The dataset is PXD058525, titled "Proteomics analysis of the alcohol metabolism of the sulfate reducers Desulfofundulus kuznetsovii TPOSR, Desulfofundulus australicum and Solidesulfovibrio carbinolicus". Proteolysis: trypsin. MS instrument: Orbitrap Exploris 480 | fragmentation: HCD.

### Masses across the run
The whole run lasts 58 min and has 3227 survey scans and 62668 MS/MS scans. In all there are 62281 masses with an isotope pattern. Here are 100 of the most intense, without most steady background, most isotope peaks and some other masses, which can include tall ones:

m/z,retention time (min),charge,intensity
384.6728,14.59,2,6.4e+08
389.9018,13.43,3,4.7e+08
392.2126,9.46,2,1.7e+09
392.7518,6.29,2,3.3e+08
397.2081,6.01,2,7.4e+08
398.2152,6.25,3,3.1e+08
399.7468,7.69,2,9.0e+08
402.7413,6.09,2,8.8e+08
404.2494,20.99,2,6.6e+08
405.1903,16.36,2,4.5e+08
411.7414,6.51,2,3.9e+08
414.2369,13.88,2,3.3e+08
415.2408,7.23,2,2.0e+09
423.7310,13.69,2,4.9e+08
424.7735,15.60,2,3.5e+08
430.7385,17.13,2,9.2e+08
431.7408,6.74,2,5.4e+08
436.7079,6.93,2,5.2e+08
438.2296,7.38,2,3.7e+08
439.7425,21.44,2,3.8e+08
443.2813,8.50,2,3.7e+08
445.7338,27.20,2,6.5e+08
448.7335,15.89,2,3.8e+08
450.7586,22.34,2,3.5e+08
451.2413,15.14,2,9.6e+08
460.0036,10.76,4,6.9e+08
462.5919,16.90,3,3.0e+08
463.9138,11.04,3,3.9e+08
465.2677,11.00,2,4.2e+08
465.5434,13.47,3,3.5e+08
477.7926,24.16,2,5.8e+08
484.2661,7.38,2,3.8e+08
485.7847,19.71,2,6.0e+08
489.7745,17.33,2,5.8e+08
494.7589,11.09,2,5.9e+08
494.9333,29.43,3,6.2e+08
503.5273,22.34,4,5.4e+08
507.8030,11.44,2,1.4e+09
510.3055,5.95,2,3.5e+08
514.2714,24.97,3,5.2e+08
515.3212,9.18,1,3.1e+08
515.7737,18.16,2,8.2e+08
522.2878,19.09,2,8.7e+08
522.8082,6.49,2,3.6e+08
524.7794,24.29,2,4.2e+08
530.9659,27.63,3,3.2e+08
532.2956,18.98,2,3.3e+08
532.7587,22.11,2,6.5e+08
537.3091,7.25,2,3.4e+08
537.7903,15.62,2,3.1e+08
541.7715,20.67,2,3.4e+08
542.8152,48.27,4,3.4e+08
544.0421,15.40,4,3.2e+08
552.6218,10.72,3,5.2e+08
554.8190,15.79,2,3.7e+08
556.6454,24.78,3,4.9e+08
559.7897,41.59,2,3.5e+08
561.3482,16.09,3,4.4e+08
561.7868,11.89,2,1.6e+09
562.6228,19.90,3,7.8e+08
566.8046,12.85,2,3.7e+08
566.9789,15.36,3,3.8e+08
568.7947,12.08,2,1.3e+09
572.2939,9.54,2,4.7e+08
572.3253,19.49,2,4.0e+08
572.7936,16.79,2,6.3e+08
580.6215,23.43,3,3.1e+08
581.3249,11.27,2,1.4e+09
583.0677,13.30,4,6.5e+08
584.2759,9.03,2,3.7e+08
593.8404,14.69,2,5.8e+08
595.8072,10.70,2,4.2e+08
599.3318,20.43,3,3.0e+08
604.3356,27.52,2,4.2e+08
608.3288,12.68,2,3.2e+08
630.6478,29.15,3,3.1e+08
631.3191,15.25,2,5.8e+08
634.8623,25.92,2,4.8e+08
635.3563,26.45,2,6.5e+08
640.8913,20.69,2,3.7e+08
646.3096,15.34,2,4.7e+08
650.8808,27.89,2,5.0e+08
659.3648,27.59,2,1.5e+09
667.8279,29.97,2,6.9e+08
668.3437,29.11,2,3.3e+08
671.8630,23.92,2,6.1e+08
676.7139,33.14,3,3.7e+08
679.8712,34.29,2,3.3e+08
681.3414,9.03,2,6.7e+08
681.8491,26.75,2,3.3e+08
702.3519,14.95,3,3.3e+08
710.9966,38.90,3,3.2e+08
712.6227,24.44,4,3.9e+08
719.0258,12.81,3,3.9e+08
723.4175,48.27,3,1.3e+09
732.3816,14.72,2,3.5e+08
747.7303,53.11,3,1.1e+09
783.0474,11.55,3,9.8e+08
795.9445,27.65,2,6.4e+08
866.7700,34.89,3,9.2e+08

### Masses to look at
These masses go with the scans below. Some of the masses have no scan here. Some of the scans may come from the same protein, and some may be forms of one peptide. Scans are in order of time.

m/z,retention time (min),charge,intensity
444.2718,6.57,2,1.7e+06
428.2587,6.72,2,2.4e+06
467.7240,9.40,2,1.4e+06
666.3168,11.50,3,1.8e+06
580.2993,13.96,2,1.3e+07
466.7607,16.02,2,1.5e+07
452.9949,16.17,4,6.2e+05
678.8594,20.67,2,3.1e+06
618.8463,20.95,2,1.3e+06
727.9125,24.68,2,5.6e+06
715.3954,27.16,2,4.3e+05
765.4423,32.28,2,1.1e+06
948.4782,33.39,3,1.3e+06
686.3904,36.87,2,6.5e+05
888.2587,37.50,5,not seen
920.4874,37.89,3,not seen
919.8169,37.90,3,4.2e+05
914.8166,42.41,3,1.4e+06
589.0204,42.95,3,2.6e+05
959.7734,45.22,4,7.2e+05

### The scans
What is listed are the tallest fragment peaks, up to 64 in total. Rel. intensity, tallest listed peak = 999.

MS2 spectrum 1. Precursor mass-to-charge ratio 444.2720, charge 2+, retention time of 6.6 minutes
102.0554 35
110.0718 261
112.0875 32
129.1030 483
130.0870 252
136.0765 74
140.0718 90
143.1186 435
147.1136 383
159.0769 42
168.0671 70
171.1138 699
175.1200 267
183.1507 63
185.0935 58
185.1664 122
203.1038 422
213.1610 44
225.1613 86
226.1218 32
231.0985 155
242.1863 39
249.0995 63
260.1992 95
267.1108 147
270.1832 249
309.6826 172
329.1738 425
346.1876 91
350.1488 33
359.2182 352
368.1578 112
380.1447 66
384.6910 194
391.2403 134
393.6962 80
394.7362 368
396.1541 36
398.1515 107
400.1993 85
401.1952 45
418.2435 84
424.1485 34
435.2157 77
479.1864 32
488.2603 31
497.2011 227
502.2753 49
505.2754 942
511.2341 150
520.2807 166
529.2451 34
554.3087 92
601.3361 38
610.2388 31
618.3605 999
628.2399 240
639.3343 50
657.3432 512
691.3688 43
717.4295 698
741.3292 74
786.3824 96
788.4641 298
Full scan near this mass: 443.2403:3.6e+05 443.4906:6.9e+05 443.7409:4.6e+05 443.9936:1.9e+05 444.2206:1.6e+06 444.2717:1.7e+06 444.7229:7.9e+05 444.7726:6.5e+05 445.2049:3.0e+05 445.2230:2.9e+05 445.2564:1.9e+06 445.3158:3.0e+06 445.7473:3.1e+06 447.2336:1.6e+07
Assignment: VAVISKDR - 0.99
Protein: Transcription termination/antitermination protein NusA (nusA, A0A4P6HLR2, Solidesulfovibrio carbinolicus)
Explained peaks: 112.09 -> imm. R-NH3; 143.12 -> a2; 171.11 -> b2; 175.12 -> y1; 185.17 -> internal VI-CO; 213.16 -> internal VI; 242.19 -> a3; 270.18 -> b3; 309.68 -> y5(2+); 359.22 -> y6(2+); 394.74 -> y7(2+); 418.24 -> y3; 505.28 -> y4; 601.34 -> y5-NH3; 618.36 -> y5; 717.43 -> y6; 788.46 -> y7
Looks chimeric with: TEHEMLK (2+), giving 147.11 -> y1; 231.10 -> b2; 260.20 -> y2; 368.16 -> b3; 391.24 -> y3; 497.20 -> b4; 520.28 -> y4; 628.24 -> b5; 657.34 -> y5; 741.33 -> b6; 786.38 -> y6

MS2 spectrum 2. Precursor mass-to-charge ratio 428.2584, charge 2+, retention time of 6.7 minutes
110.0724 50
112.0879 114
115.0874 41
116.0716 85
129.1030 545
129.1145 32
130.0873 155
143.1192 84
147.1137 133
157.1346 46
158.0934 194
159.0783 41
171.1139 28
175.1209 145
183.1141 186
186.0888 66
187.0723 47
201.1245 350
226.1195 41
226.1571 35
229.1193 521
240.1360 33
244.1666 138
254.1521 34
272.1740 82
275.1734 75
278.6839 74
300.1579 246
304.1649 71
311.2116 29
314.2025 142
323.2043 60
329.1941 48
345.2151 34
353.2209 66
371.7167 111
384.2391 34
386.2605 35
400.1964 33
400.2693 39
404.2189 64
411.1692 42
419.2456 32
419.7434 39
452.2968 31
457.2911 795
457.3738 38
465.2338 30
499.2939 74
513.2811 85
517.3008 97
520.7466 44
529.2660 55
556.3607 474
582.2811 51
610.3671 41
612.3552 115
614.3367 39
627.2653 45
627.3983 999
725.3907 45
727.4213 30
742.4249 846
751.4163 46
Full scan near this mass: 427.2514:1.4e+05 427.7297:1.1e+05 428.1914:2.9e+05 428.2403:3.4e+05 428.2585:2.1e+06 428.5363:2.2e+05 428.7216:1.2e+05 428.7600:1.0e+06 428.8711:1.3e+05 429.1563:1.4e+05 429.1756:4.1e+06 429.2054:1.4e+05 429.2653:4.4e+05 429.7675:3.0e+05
Assignment: LDAVGRPK - 0.99
Protein: Thiamine biosynthesis protein ThiF (C3Y92_01790, A0A4P6I5N4, Solidesulfovibrio carbinolicus)
Explained peaks: 112.09 -> imm. R-NH3; 129.10 -> y1-H2O; 129.11 -> imm. R; 130.09 -> y1-NH3; 143.12 -> internal AV-CO; 147.11 -> y1; 159.08 -> internal DA-CO; 171.11 -> internal AV; 187.07 -> internal DA; 201.12 -> a2; 226.16 -> y2-H2O; 229.12 -> b2; 244.17 -> y2; 278.68 -> y5(2+); 300.16 -> b3; 314.20 -> y6(2+); 371.72 -> y7(2+); 384.24 -> internal AVGR; 400.27 -> y3; 419.74 -> parent-NH3(2+); 457.29 -> y4; 556.36 -> y5; 610.37 -> y6-NH3; 612.36 -> b6; 627.40 -> y6; 742.42 -> y7

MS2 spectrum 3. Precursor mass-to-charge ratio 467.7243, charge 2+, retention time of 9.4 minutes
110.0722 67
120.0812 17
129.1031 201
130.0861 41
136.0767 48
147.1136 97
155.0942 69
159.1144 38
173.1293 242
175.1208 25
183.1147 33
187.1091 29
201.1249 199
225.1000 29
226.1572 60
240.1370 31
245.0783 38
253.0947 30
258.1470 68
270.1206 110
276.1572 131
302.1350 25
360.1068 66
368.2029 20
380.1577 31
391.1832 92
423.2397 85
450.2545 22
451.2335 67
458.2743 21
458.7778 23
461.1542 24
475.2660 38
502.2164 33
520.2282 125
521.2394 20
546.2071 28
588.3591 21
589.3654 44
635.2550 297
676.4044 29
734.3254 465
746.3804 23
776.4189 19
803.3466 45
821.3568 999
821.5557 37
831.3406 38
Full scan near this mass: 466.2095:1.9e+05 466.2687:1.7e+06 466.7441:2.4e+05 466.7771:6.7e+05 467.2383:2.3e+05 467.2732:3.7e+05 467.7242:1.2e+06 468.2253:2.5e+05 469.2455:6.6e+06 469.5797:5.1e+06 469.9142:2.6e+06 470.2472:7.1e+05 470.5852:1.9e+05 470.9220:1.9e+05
Assignment: ISVDEDEK - 0.99
Protein: Transcription termination/antitermination protein NusA (nusA, A0A4P6HLR2, Solidesulfovibrio carbinolicus)
Explained peaks: 129.10 -> y1-H2O; 130.09 -> y1-NH3; 147.11 -> y1; 159.11 -> internal SV-CO; 173.13 -> a2; 183.11 -> b2-H2O; 187.11 -> internal SV; 201.12 -> b2; 245.08 -> internal DE; 258.15 -> y2-H2O; 276.16 -> y2; 302.14 -> internal SVD; 360.11 -> internal DED; 391.18 -> y3; 502.22 -> y4-H2O; 520.23 -> y4; 635.26 -> y5; 734.33 -> y6; 803.35 -> y7-H2O; 821.36 -> y7

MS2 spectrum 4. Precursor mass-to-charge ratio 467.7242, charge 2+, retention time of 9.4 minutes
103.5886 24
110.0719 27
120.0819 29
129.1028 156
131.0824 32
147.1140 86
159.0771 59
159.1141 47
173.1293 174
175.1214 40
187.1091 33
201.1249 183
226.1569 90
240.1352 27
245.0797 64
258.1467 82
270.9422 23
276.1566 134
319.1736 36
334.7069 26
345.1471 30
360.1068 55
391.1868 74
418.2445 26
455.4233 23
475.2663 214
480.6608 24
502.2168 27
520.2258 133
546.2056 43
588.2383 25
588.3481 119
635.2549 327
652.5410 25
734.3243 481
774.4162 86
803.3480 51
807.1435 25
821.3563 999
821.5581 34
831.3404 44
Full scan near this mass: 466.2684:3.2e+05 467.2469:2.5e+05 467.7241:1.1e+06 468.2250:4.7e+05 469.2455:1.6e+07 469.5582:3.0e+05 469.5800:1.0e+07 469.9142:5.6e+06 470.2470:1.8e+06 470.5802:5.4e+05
Same precursor as scan 3 and at about the same time. Recurring here: that scan's b2, y1, y2, y3, y4, y5, y6 and y7.
Assignment: ISVDEDEK - 0.99
Protein: Transcription termination/antitermination protein NusA (nusA, A0A4P6HLR2, Solidesulfovibrio carbinolicus)
Explained peaks: 129.10 -> y1-H2O; 147.11 -> y1; 159.11 -> internal SV-CO; 173.13 -> a2; 187.11 -> internal SV; 201.12 -> b2; 245.08 -> internal DE; 258.15 -> y2-H2O; 276.16 -> y2; 360.11 -> internal DED; 391.19 -> y3; 502.22 -> y4-H2O; 520.23 -> y4; 635.25 -> y5; 734.32 -> y6; 803.35 -> y7-H2O; 821.36 -> y7

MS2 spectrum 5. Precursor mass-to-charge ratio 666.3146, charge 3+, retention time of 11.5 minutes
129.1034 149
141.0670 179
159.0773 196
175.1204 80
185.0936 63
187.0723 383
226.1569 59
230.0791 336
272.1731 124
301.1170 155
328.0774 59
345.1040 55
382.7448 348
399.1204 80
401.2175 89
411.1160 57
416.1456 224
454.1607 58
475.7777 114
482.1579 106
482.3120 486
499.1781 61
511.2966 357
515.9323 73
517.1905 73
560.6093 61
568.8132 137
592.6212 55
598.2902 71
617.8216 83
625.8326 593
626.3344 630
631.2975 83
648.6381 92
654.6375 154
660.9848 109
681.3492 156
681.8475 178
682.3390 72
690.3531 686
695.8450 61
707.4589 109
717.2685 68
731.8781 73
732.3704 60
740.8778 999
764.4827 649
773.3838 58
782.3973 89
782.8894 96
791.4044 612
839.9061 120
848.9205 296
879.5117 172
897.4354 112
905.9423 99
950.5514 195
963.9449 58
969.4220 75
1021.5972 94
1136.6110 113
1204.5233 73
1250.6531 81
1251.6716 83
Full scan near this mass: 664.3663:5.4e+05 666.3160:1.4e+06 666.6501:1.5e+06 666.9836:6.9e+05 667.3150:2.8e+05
Assignment: ADNDTTENDAADGPKPLPR - 0.99
Protein: XRE family transcriptional regulator (C3Y92_19580, A0A4P6HS70, Solidesulfovibrio carbinolicus)
Explained peaks: 159.08 -> a2; 175.12 -> y1; 187.07 -> b2; 226.16 -> internal PK; 230.08 -> internal DN; 272.17 -> y2; 301.12 -> b3; 345.10 -> internal DND; 382.74 -> y7(2+); 399.12 -> b4-NH3; 416.15 -> b4; 475.78 -> y9(2+); 482.31 -> y4; 499.18 -> b5-H2O; 511.30 -> y10(2+); 517.19 -> b5; 568.81 -> y11(2+); 625.83 -> y12(2+); 626.33 -> y12(2+) isotope; 681.35 -> y13-H2O(2+); 681.85 -> y13-NH3(2+); 690.35 -> y13(2+); 707.46 -> y6; 731.88 -> y14-H2O(2+); 732.37 -> y14-NH3(2+); 740.88 -> y14(2+); 764.48 -> y7; 782.40 -> y15-H2O(2+); 782.89 -> y15-NH3(2+); 791.40 -> y15(2+); 839.91 -> y16-H2O(2+); 848.92 -> y16(2+); 879.51 -> y8; 897.44 -> y17-NH3(2+); 905.94 -> y17(2+); 950.55 -> y9; 1021.60 -> y10; 1136.61 -> y11; 1250.65 -> y12

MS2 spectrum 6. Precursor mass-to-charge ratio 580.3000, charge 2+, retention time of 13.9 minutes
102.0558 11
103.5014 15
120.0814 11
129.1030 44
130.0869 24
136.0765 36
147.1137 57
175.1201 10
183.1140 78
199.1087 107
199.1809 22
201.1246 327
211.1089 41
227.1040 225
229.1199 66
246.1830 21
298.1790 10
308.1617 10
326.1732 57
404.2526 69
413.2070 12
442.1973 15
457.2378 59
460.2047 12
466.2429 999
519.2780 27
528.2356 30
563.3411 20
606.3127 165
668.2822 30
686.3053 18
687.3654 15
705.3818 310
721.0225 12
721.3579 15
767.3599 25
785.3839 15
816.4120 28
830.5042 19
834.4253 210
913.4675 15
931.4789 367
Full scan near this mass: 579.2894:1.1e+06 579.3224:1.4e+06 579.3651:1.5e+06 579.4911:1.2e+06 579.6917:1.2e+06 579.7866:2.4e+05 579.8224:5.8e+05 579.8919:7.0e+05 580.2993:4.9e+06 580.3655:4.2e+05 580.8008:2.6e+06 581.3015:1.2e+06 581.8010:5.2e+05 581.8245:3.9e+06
Assignment: EVPEVSDGTVK - 0.99
Protein: Transcription termination/antitermination protein NusA (nusA, A0A4P6HLR2, Solidesulfovibrio carbinolicus)
Explained peaks: 102.06 -> a1; 129.10 -> y1-H2O; 130.09 -> y1-NH3; 147.11 -> y1; 199.11 -> internal PE-CO; 201.12 -> a2; 211.11 -> b2-H2O; 227.10 -> internal PE; 229.12 -> b2; 246.18 -> y2; 298.18 -> a3; 308.16 -> b3-H2O; 326.17 -> b3; 404.25 -> y4; 413.21 -> internal PEVS; 457.24 -> y9-H2O(2+); 466.24 -> y9(2+); 519.28 -> y5; 528.24 -> internal PEVSD; 606.31 -> y6; 687.37 -> y7-H2O; 705.38 -> y7; 816.41 -> y8-H2O; 834.43 -> y8; 913.47 -> y9-H2O; 931.48 -> y9

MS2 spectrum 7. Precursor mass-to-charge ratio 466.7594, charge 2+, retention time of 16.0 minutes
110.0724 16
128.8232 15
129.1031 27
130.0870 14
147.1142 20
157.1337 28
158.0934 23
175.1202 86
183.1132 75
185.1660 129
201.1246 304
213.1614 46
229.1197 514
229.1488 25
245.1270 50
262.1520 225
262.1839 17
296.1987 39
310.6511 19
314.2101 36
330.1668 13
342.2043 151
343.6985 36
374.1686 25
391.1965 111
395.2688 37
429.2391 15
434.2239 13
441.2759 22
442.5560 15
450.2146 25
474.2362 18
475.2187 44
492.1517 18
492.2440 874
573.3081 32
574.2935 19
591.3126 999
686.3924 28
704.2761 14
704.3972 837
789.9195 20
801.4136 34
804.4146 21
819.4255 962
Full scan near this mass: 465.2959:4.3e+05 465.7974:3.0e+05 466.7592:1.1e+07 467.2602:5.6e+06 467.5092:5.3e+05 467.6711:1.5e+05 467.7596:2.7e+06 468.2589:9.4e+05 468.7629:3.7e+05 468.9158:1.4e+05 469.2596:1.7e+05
Assignment: IDIVTESR - 0.99
Protein: Transcription termination/antitermination protein NusA (nusA, A0A4P6HLR2, Solidesulfovibrio carbinolicus)
Explained peaks: 158.09 -> y1-NH3; 175.12 -> y1; 185.17 -> internal IV-CO; 201.12 -> a2; 213.16 -> internal IV; 229.12 -> b2; 245.13 -> y2-NH3; 262.15 -> y2; 314.21 -> a3; 330.17 -> internal VTE; 342.20 -> b3; 343.70 -> y6-H2O(2+); 374.17 -> y3-NH3; 391.20 -> y3; 429.24 -> internal DIVT; 441.28 -> b4; 474.24 -> y4-H2O; 475.22 -> y4-NH3; 492.24 -> y4; 573.31 -> y5-H2O; 591.31 -> y5; 686.39 -> y6-H2O; 704.40 -> y6; 801.41 -> y7-H2O; 819.43 -> y7

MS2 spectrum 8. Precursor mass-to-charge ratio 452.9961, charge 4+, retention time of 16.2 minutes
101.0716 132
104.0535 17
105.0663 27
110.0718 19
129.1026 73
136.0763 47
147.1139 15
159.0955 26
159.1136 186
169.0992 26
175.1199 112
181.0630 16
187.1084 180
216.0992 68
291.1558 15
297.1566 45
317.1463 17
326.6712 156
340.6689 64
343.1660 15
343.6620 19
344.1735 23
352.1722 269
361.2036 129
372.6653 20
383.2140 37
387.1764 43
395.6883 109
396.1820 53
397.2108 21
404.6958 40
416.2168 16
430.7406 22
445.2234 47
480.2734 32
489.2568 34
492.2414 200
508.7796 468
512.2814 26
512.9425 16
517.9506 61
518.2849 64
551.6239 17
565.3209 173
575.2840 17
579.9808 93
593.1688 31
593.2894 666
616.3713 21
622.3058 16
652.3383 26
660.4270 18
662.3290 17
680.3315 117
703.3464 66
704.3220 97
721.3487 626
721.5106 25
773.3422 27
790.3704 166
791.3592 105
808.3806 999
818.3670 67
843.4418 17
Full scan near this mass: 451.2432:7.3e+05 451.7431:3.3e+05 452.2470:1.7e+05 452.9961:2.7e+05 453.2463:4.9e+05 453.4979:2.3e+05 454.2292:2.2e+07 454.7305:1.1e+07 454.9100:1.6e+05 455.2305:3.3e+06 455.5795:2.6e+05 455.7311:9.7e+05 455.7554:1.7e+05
Assignment: AWREHLGVTREELGR - 0.99
Protein: XRE family transcriptional regulator (C3Y92_19580, A0A4P6HS70, Solidesulfovibrio carbinolicus)
Explained peaks: 110.07 -> imm. H; 159.10 -> imm. W; 175.12 -> y1; 340.67 -> b5(2+); 397.21 -> b6(2+); 430.74 -> y7(2+); 480.27 -> y8(2+); 508.78 -> y9(2+); 517.95 -> y13(3+); 518.28 -> y13(3+) isotope; 565.32 -> y10(2+); 579.98 -> y14(3+); 652.34 -> a5; 662.33 -> b5-H2O; 680.33 -> b5; 843.44 -> y7-NH3

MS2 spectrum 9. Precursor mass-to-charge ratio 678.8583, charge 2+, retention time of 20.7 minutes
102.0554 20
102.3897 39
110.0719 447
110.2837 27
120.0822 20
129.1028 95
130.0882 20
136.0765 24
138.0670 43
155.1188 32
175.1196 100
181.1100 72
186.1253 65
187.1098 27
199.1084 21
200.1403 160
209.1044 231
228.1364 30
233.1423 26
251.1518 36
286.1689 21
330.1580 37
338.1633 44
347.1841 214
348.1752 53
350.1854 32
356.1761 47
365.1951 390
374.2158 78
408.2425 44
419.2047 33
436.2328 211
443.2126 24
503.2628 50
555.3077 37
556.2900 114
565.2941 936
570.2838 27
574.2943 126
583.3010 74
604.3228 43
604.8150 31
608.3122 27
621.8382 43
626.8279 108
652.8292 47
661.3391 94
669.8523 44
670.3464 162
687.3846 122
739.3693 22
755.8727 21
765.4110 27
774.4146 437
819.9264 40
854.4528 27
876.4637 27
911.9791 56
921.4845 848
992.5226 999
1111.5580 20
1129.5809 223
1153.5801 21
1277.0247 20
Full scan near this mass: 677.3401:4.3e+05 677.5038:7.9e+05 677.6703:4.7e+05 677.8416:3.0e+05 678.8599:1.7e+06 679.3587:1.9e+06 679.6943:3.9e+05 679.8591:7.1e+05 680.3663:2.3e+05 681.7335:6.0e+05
Assignment: NLHAFSLAEQAR - 0.99
Protein: Thiamine biosynthesis protein ThiF (C3Y92_01790, A0A4P6I5N4, Solidesulfovibrio carbinolicus)
Explained peaks: 102.06 -> imm. E; 110.07 -> imm. H; 120.08 -> imm. F; 175.12 -> y1; 181.11 -> internal HA-CO; 200.14 -> a2; 209.10 -> internal HA; 228.14 -> b2; 251.15 -> internal LH; 347.18 -> b3-H2O; 356.18 -> internal HAF; 365.20 -> b3; 374.22 -> y3; 419.20 -> b4-NH3; 436.23 -> b4; 503.26 -> y4; 555.31 -> a5; 556.29 -> b10(2+); 565.29 -> y10(2+); 574.29 -> y5; 583.30 -> b5; 621.84 -> y11(2+); 669.85 -> parent-H2O(2+); 670.35 -> parent-NH3(2+); 687.38 -> y6; 765.41 -> b7-H2O; 774.41 -> y7; 854.45 -> b8; 921.48 -> y8; 992.52 -> y9; 1111.56 -> b10; 1129.58 -> y10

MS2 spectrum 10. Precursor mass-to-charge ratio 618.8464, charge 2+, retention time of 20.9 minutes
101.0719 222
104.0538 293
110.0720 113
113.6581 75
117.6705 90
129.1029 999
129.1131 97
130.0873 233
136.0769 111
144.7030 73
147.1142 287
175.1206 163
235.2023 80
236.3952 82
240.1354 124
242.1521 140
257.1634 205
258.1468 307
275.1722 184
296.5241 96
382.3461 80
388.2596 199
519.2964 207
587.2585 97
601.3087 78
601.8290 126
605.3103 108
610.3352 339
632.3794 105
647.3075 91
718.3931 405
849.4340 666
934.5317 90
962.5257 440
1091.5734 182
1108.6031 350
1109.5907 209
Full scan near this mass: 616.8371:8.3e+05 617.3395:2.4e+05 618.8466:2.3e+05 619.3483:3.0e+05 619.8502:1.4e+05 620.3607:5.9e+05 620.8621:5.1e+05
Assignment: KGGNTFLMLQK - 0.99
Protein: Flavodoxin family protein (C3Y92_15260, A0A4V0YR44, Solidesulfovibrio carbinolicus)
Explained peaks: 101.07 -> imm. Q; 104.05 -> imm. M; 129.10 -> y1-H2O; 130.09 -> y1-NH3; 147.11 -> y1; 242.15 -> internal LQ; 257.16 -> y2-H2O; 258.15 -> y2-NH3; 275.17 -> y2; 388.26 -> y3; 519.30 -> y4; 605.31 -> b6; 610.34 -> parent-NH3(2+); 632.38 -> y5; 718.39 -> b7; 849.43 -> b8; 934.53 -> a9; 962.53 -> b9; 1091.57 -> y10-NH3; 1108.60 -> y10

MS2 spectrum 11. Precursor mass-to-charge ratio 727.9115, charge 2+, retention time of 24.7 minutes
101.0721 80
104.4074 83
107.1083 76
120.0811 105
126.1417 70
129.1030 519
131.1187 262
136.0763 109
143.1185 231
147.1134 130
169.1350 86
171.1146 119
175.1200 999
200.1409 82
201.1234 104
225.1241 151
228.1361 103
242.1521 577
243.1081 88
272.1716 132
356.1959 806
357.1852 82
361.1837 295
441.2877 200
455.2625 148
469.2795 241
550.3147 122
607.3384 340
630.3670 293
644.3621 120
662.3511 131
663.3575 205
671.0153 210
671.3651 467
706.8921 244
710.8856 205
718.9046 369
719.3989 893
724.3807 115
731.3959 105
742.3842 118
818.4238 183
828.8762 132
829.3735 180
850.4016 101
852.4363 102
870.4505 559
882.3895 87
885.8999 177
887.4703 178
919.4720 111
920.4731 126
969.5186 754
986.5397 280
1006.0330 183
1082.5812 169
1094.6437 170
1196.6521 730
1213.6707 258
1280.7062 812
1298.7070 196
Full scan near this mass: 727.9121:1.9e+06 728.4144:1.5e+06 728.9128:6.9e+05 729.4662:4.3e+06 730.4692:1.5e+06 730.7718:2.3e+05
Assignment: IQNIVQELRGER - 0.99
Protein: Transcription termination/antitermination protein NusA (nusA, A0A4P6HLR2, Solidesulfovibrio carbinolicus)
Explained peaks: 101.07 -> imm. Q; 175.12 -> y1; 200.14 -> internal NI-CO; 225.12 -> b2-NH3; 228.14 -> internal NI; 242.15 -> b2; 243.11 -> internal QN; 356.20 -> b3; 361.18 -> y3; 455.26 -> internal QNIV; 469.28 -> b4; 550.31 -> y9(2+); 607.34 -> y10(2+); 630.37 -> y5; 662.35 -> y11-H2O(2+); 671.37 -> y11(2+); 718.90 -> parent-H2O(2+); 719.40 -> parent-NH3(2+); 742.38 -> y6-NH3; 870.45 -> y7-NH3; 887.47 -> y7; 969.52 -> y8-NH3; 986.54 -> y8; 1082.58 -> y9-NH3; 1094.64 -> b9; 1196.65 -> y10-NH3; 1213.67 -> y10; 1280.71 -> b11

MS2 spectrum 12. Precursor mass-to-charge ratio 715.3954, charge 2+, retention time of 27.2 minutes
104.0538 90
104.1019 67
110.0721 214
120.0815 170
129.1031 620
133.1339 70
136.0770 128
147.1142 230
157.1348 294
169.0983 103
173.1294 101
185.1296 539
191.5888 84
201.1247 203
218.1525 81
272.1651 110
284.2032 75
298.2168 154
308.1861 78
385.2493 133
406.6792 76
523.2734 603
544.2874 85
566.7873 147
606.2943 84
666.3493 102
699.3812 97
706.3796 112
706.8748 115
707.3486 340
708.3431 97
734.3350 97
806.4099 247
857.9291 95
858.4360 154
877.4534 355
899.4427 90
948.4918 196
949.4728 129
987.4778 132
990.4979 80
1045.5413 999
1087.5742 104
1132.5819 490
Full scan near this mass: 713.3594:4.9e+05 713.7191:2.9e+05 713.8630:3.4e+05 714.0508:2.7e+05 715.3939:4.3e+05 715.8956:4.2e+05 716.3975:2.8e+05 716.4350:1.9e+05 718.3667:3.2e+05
Assignment: LAISPAAVTQMEAK - 0.99
Protein: XRE family transcriptional regulator (C3Y92_19580, A0A4P6HS70, Solidesulfovibrio carbinolicus)
Explained peaks: 104.05 -> imm. M; 129.10 -> y1-H2O; 147.11 -> y1; 157.13 -> a2; 169.10 -> internal PA; 185.13 -> b2; 201.12 -> y2-NH3; 218.15 -> y2; 272.17 -> internal AIS; 298.22 -> b3; 385.25 -> b4; 523.27 -> y10(2+); 566.79 -> y11(2+); 606.29 -> y5; 706.38 -> parent-H2O(2+); 706.87 -> parent-NH3(2+); 707.35 -> y6; 806.41 -> y7; 877.45 -> y8; 948.49 -> y9; 1045.54 -> y10; 1132.58 -> y11

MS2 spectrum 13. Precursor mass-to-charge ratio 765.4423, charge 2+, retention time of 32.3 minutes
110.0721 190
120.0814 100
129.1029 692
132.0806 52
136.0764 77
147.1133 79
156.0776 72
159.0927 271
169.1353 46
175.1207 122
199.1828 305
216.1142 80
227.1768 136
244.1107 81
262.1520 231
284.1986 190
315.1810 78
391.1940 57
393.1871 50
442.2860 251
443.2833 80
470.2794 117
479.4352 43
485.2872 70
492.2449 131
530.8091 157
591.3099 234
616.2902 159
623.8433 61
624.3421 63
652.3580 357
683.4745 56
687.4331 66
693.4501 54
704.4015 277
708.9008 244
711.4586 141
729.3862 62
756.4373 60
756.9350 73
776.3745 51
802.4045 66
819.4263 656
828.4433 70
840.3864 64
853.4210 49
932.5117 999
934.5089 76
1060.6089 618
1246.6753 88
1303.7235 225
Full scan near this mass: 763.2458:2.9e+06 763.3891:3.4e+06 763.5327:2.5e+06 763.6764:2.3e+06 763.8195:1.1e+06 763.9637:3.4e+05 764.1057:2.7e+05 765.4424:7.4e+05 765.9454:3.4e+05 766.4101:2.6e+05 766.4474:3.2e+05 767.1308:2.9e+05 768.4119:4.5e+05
Relative to scan 7, this peptide measures about 597.37 Da heavier. Recurring here: that scan's y1, y2, y3, y4, y5, y6 and y7.
Assignment: LLGWKIDIVTESR - 0.99
Protein: Transcription termination/antitermination protein NusA (nusA, A0A4P6HLR2, Solidesulfovibrio carbinolicus)
Explained peaks: 159.09 -> imm. W; 175.12 -> y1; 199.18 -> a2; 216.11 -> internal GW-CO; 227.18 -> b2; 244.11 -> internal GW; 262.15 -> y2; 284.20 -> b3; 315.18 -> internal WK; 391.19 -> y3; 442.29 -> a4; 470.28 -> b4; 485.29 -> internal LGWK; 492.24 -> y4; 530.81 -> y9(2+); 591.31 -> y5; 623.84 -> y10(2+); 624.34 -> y10(2+) isotope; 652.36 -> y11(2+); 693.45 -> b6-H2O; 704.40 -> y6; 708.90 -> y12(2+); 711.46 -> b6; 756.44 -> parent-H2O(2+); 756.94 -> parent-NH3(2+); 802.40 -> y7-NH3; 819.43 -> y7; 932.51 -> y8; 1060.61 -> y9; 1246.68 -> y10; 1303.72 -> y11

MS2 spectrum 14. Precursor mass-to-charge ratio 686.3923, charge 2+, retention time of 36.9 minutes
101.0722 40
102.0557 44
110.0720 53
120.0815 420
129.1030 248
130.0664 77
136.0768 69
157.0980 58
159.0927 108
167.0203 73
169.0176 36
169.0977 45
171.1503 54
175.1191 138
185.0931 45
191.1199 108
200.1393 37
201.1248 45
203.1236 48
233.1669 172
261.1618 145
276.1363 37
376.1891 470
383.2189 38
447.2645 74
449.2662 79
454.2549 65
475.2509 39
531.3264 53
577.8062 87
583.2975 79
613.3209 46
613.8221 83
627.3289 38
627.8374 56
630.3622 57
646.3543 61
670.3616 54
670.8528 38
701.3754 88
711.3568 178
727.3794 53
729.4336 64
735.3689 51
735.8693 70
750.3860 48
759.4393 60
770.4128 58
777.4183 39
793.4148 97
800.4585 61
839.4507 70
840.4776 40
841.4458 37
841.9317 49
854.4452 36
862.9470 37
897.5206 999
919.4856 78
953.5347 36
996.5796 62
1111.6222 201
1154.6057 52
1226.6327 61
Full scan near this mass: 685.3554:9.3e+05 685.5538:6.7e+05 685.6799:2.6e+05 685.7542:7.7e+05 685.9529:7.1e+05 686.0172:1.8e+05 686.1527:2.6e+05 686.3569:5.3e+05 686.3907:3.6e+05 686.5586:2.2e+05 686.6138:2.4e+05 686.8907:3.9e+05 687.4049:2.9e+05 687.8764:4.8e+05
Assignment: FLDVPAVAELAAR - 0.99
Protein: Thiamine biosynthesis protein ThiF (C3Y92_01790, A0A4P6I5N4, Solidesulfovibrio carbinolicus)
Explained peaks: 102.06 -> imm. E; 120.08 -> imm. F; 169.10 -> internal PA; 175.12 -> y1; 233.17 -> a2; 261.16 -> b2; 376.19 -> b3; 447.26 -> a4; 449.27 -> y9(2+); 475.25 -> b4; 613.32 -> y6-NH3; 630.36 -> y6; 729.43 -> y7; 800.46 -> y8; 897.52 -> y9; 996.58 -> y10; 1111.62 -> y11

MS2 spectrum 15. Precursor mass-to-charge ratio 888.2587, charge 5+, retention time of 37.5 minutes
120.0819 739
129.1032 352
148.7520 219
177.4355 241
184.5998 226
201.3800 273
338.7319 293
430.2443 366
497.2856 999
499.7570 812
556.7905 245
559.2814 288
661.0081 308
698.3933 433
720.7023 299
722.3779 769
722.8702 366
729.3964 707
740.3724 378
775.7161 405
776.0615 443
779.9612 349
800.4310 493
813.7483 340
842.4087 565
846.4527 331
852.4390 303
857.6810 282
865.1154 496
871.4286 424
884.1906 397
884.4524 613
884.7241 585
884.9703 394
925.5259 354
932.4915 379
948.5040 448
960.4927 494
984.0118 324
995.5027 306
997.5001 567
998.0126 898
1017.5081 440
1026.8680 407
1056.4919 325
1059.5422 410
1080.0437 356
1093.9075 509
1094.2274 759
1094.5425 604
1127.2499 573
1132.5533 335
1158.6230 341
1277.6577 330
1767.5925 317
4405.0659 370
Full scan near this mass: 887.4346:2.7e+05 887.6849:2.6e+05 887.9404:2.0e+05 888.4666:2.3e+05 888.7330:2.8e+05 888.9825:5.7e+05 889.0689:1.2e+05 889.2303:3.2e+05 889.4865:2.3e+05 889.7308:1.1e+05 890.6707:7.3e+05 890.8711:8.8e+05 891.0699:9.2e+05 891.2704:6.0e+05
Assignment: unassigned

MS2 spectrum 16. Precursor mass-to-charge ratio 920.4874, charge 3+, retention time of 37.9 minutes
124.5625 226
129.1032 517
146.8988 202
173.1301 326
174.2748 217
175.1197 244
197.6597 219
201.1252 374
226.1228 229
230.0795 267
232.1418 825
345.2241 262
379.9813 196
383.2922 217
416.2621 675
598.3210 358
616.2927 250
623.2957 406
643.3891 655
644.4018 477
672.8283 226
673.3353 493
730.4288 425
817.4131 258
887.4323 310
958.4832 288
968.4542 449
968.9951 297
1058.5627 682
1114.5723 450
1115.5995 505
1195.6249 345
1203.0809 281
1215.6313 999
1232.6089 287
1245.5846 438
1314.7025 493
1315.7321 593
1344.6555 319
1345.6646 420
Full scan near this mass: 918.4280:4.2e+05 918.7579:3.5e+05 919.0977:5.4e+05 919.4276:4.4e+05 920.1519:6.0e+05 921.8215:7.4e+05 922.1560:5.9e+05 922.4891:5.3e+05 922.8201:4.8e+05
Assignment: ISVDEDEKSLEVVVTDDQLNLAIGR selected as M+2 - 0.90
Protein: Transcription termination/antitermination protein NusA (nusA, A0A4P6HLR2, Solidesulfovibrio carbinolicus)
Explained peaks: 173.13 -> a2; 175.12 -> y1; 201.13 -> b2; 232.14 -> y2; 345.22 -> y3; 416.26 -> y4; 623.30 -> b11(2+); 643.39 -> y6; 672.83 -> b12(2+); 673.34 -> b12(2+) isotope; 1114.57 -> y10; 1215.63 -> y11; 1245.58 -> b11; 1314.70 -> y12; 1344.66 -> b12; 1345.66 -> b12 isotope

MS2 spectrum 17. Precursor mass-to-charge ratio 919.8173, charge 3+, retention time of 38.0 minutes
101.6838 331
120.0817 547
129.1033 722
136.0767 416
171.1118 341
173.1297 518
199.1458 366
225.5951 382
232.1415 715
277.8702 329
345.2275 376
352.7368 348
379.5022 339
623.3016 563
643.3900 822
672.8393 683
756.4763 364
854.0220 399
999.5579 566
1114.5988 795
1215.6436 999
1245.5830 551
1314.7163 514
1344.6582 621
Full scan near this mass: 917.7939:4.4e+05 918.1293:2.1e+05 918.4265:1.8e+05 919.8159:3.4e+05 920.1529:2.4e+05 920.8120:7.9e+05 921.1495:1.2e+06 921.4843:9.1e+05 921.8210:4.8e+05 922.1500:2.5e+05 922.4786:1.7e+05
Assignment: ISVDEDEKSLEVVVTDDQLNLAIGR - 0.90
Protein: Transcription termination/antitermination protein NusA (nusA, A0A4P6HLR2, Solidesulfovibrio carbinolicus)
Explained peaks: 173.13 -> a2; 199.15 -> internal VV; 232.14 -> y2; 345.23 -> y3; 623.30 -> b11(2+); 643.39 -> y6; 672.84 -> b12(2+); 756.48 -> y7; 999.56 -> y9; 1114.60 -> y10; 1215.64 -> y11; 1245.58 -> b11; 1314.72 -> y12; 1344.66 -> b12

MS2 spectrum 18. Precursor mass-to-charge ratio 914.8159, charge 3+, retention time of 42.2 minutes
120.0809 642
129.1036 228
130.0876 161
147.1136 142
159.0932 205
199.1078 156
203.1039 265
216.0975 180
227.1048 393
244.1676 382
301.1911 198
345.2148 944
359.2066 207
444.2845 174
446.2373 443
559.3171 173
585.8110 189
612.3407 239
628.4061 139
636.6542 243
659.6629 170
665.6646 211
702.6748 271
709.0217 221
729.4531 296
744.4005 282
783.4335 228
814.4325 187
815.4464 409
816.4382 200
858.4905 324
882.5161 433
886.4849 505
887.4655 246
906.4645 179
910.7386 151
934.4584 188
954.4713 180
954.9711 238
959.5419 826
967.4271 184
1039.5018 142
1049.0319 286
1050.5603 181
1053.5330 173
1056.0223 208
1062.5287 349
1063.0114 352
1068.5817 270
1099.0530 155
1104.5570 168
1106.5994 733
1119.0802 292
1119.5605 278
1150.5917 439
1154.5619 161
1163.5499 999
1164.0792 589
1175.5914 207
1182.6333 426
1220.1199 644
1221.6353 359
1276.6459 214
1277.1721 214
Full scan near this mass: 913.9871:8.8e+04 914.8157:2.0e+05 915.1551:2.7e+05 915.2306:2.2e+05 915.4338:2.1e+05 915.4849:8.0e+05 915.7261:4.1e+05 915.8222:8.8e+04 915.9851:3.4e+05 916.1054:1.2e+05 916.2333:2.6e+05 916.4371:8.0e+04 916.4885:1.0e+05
Assignment: GERIDIVVWNPEIATYAANALSPSR - 0.99
Protein: Transcription termination/antitermination protein NusA (nusA, A0A4P6HLR2, Solidesulfovibrio carbinolicus)
Explained peaks: 159.09 -> imm. W; 359.21 -> y3; 446.24 -> y4; 559.32 -> y5; 612.34 -> y6-H2O; 744.40 -> y7; 783.43 -> b7; 815.45 -> y8; 882.52 -> b8; 886.48 -> y9; 1050.56 -> b9-H2O; 1068.58 -> b9; 1150.59 -> y11; 1182.63 -> b10; 1221.64 -> y12
Looks chimeric with: TTPEGSIKPFEGKPEPGDLESELLFTETALVTPK (4+), giving 147.11 -> y1; 203.10 -> b2; 244.17 -> y2; 345.21 -> y3; 444.28 -> y4; 628.41 -> y6; 729.45 -> y7; 814.43 -> b8; 959.54 -> y9

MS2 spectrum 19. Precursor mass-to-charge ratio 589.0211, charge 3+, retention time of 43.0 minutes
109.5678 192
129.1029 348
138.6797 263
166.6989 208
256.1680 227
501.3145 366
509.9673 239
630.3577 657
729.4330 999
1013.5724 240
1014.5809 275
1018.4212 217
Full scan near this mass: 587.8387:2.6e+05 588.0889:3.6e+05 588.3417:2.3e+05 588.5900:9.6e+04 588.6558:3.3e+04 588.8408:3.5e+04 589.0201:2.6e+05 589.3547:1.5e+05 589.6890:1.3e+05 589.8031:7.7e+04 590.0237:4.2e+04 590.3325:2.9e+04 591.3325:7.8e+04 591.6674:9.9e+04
Assignment: AALVGLGGLGGGIVENLVR - 0.90
Protein: Thiamine biosynthesis protein ThiF (C3Y92_01790, A0A4P6I5N4, Solidesulfovibrio carbinolicus)
Explained peaks: 256.17 -> b3; 501.31 -> y4; 630.36 -> y5; 729.43 -> y6; 1013.57 -> y10; 1014.58 -> y10 isotope

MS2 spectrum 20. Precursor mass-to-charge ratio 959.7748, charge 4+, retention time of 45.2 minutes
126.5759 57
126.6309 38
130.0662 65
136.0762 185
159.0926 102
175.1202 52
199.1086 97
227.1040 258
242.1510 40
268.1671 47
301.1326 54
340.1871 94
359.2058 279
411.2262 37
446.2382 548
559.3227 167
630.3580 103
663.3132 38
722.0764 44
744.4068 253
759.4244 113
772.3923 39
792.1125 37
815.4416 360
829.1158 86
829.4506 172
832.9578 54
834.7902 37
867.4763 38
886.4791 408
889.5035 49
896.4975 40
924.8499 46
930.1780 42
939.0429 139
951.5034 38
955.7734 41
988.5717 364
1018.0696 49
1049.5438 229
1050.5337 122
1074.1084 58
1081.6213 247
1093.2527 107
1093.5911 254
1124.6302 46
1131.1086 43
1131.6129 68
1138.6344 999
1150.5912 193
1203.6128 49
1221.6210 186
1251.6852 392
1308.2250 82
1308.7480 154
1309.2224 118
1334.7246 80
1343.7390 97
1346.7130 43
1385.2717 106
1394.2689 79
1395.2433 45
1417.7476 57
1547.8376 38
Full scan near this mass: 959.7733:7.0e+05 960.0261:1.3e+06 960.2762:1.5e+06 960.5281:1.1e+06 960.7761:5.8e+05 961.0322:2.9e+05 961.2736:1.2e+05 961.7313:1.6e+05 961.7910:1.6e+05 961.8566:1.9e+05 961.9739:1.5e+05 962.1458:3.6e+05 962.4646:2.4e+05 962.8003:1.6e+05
Compared with scan 18, the neutral mass is about 1093.64 Da heavier. Recurring here: scan 18's y3, y4, y5, y7, y8, y9, y11 and y12.
Assignment: IQNIVQELRGERIDIVVWNPEIATYAANALSPSR - 0.99
Protein: Transcription termination/antitermination protein NusA (nusA, A0A4P6HLR2, Solidesulfovibrio carbinolicus)
Explained peaks: 136.08 -> imm. Y; 159.09 -> imm. W; 175.12 -> y1; 199.11 -> internal PE-CO; 227.10 -> internal PE; 242.15 -> b2; 301.13 -> internal WN; 340.19 -> internal PEI; 359.21 -> y3; 411.23 -> internal PEIA; 446.24 -> y4; 559.32 -> y5; 630.36 -> y6; 744.41 -> y7; 759.42 -> b19(3+); 772.39 -> y15-NH3(2+); 815.44 -> y8; 832.96 -> b14(2+); 834.79 -> b21(3+); 886.48 -> y9; 889.50 -> b15(2+); 939.04 -> b16(2+); 988.57 -> b17(2+); 1049.54 -> y10; 1081.62 -> b18(2+); 1093.25 -> b29(3+); 1093.59 -> b29(3+) isotope; 1138.63 -> b19(2+); 1150.59 -> y11; 1203.61 -> y12-H2O; 1221.62 -> y12; 1251.69 -> b21(2+); 1308.23 -> b22(2+); 1334.72 -> y13; 1343.74 -> b23(2+); 1385.27 -> b24-H2O(2+); 1394.27 -> b24(2+)

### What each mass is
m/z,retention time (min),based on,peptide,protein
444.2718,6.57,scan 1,VAVISKDR,nusA
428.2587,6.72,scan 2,LDAVGRPK,Thiamine biosynthesis protein ThiF (A0A4P6I5N4)
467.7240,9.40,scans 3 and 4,ISVDEDEK,nusA
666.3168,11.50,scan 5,ADNDTTENDAADGPKPLPR,XRE family transcriptional regulator (A0A4P6HS70)
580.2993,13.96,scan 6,EVPEVSDGTVK,nusA
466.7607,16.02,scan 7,IDIVTESR,nusA
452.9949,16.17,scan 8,AWREHLGVTREELGR,XRE family transcriptional regulator (A0A4P6HS70)
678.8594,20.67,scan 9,NLHAFSLAEQAR,Thiamine biosynthesis protein ThiF (A0A4P6I5N4)
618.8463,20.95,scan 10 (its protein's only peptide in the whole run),KGGNTFLMLQK,Flavodoxin family protein (A0A4V0YR44) (rests on one peptide)
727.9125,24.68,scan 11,IQNIVQELRGER,nusA
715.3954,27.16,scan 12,LAISPAAVTQMEAK,XRE family transcriptional regulator (A0A4P6HS70)
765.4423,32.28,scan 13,LLGWKIDIVTESR,nusA
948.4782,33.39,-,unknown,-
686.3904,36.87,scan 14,FLDVPAVAELAAR,Thiamine biosynthesis protein ThiF (A0A4P6I5N4)
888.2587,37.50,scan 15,unknown,-
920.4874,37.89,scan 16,ISVDEDEKSLEVVVTDDQLNLAIGR selected as M+2,nusA
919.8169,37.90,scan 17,ISVDEDEKSLEVVVTDDQLNLAIGR,nusA
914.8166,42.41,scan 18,GERIDIVVWNPEIATYAANALSPSR,nusA
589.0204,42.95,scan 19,AALVGLGGLGGGIVENLVR,Thiamine biosynthesis protein ThiF (A0A4P6I5N4)
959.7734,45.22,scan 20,IQNIVQELRGERIDIVVWNPEIATYAANALSPSR,nusA

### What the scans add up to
- Scans 1, 3, 4, 6, 7, 11, 13, 16, 17, 18 and 20: 9 peptides of Transcription termination/antitermination protein NusA (nusA, A0A4P6HLR2, Solidesulfovibrio carbinolicus). These scans cover residues 212-222, 236-243, 259-292, 296-320 and 331-343 of its 471 residues.
- Scans 2, 9, 14 and 19: 4 peptides of Thiamine biosynthesis protein ThiF (C3Y92_01790, A0A4P6I5N4, Solidesulfovibrio carbinolicus). These scans cover residues 32-44, 69-80, 86-104 and 131-138 of its 288 residues.
- Scans 5, 8 and 12: 3 peptides of XRE family transcriptional regulator (C3Y92_19580, A0A4P6HS70, Solidesulfovibrio carbinolicus). These scans cover residues 2-20, 35-49 and 51-64 of its 90 residues.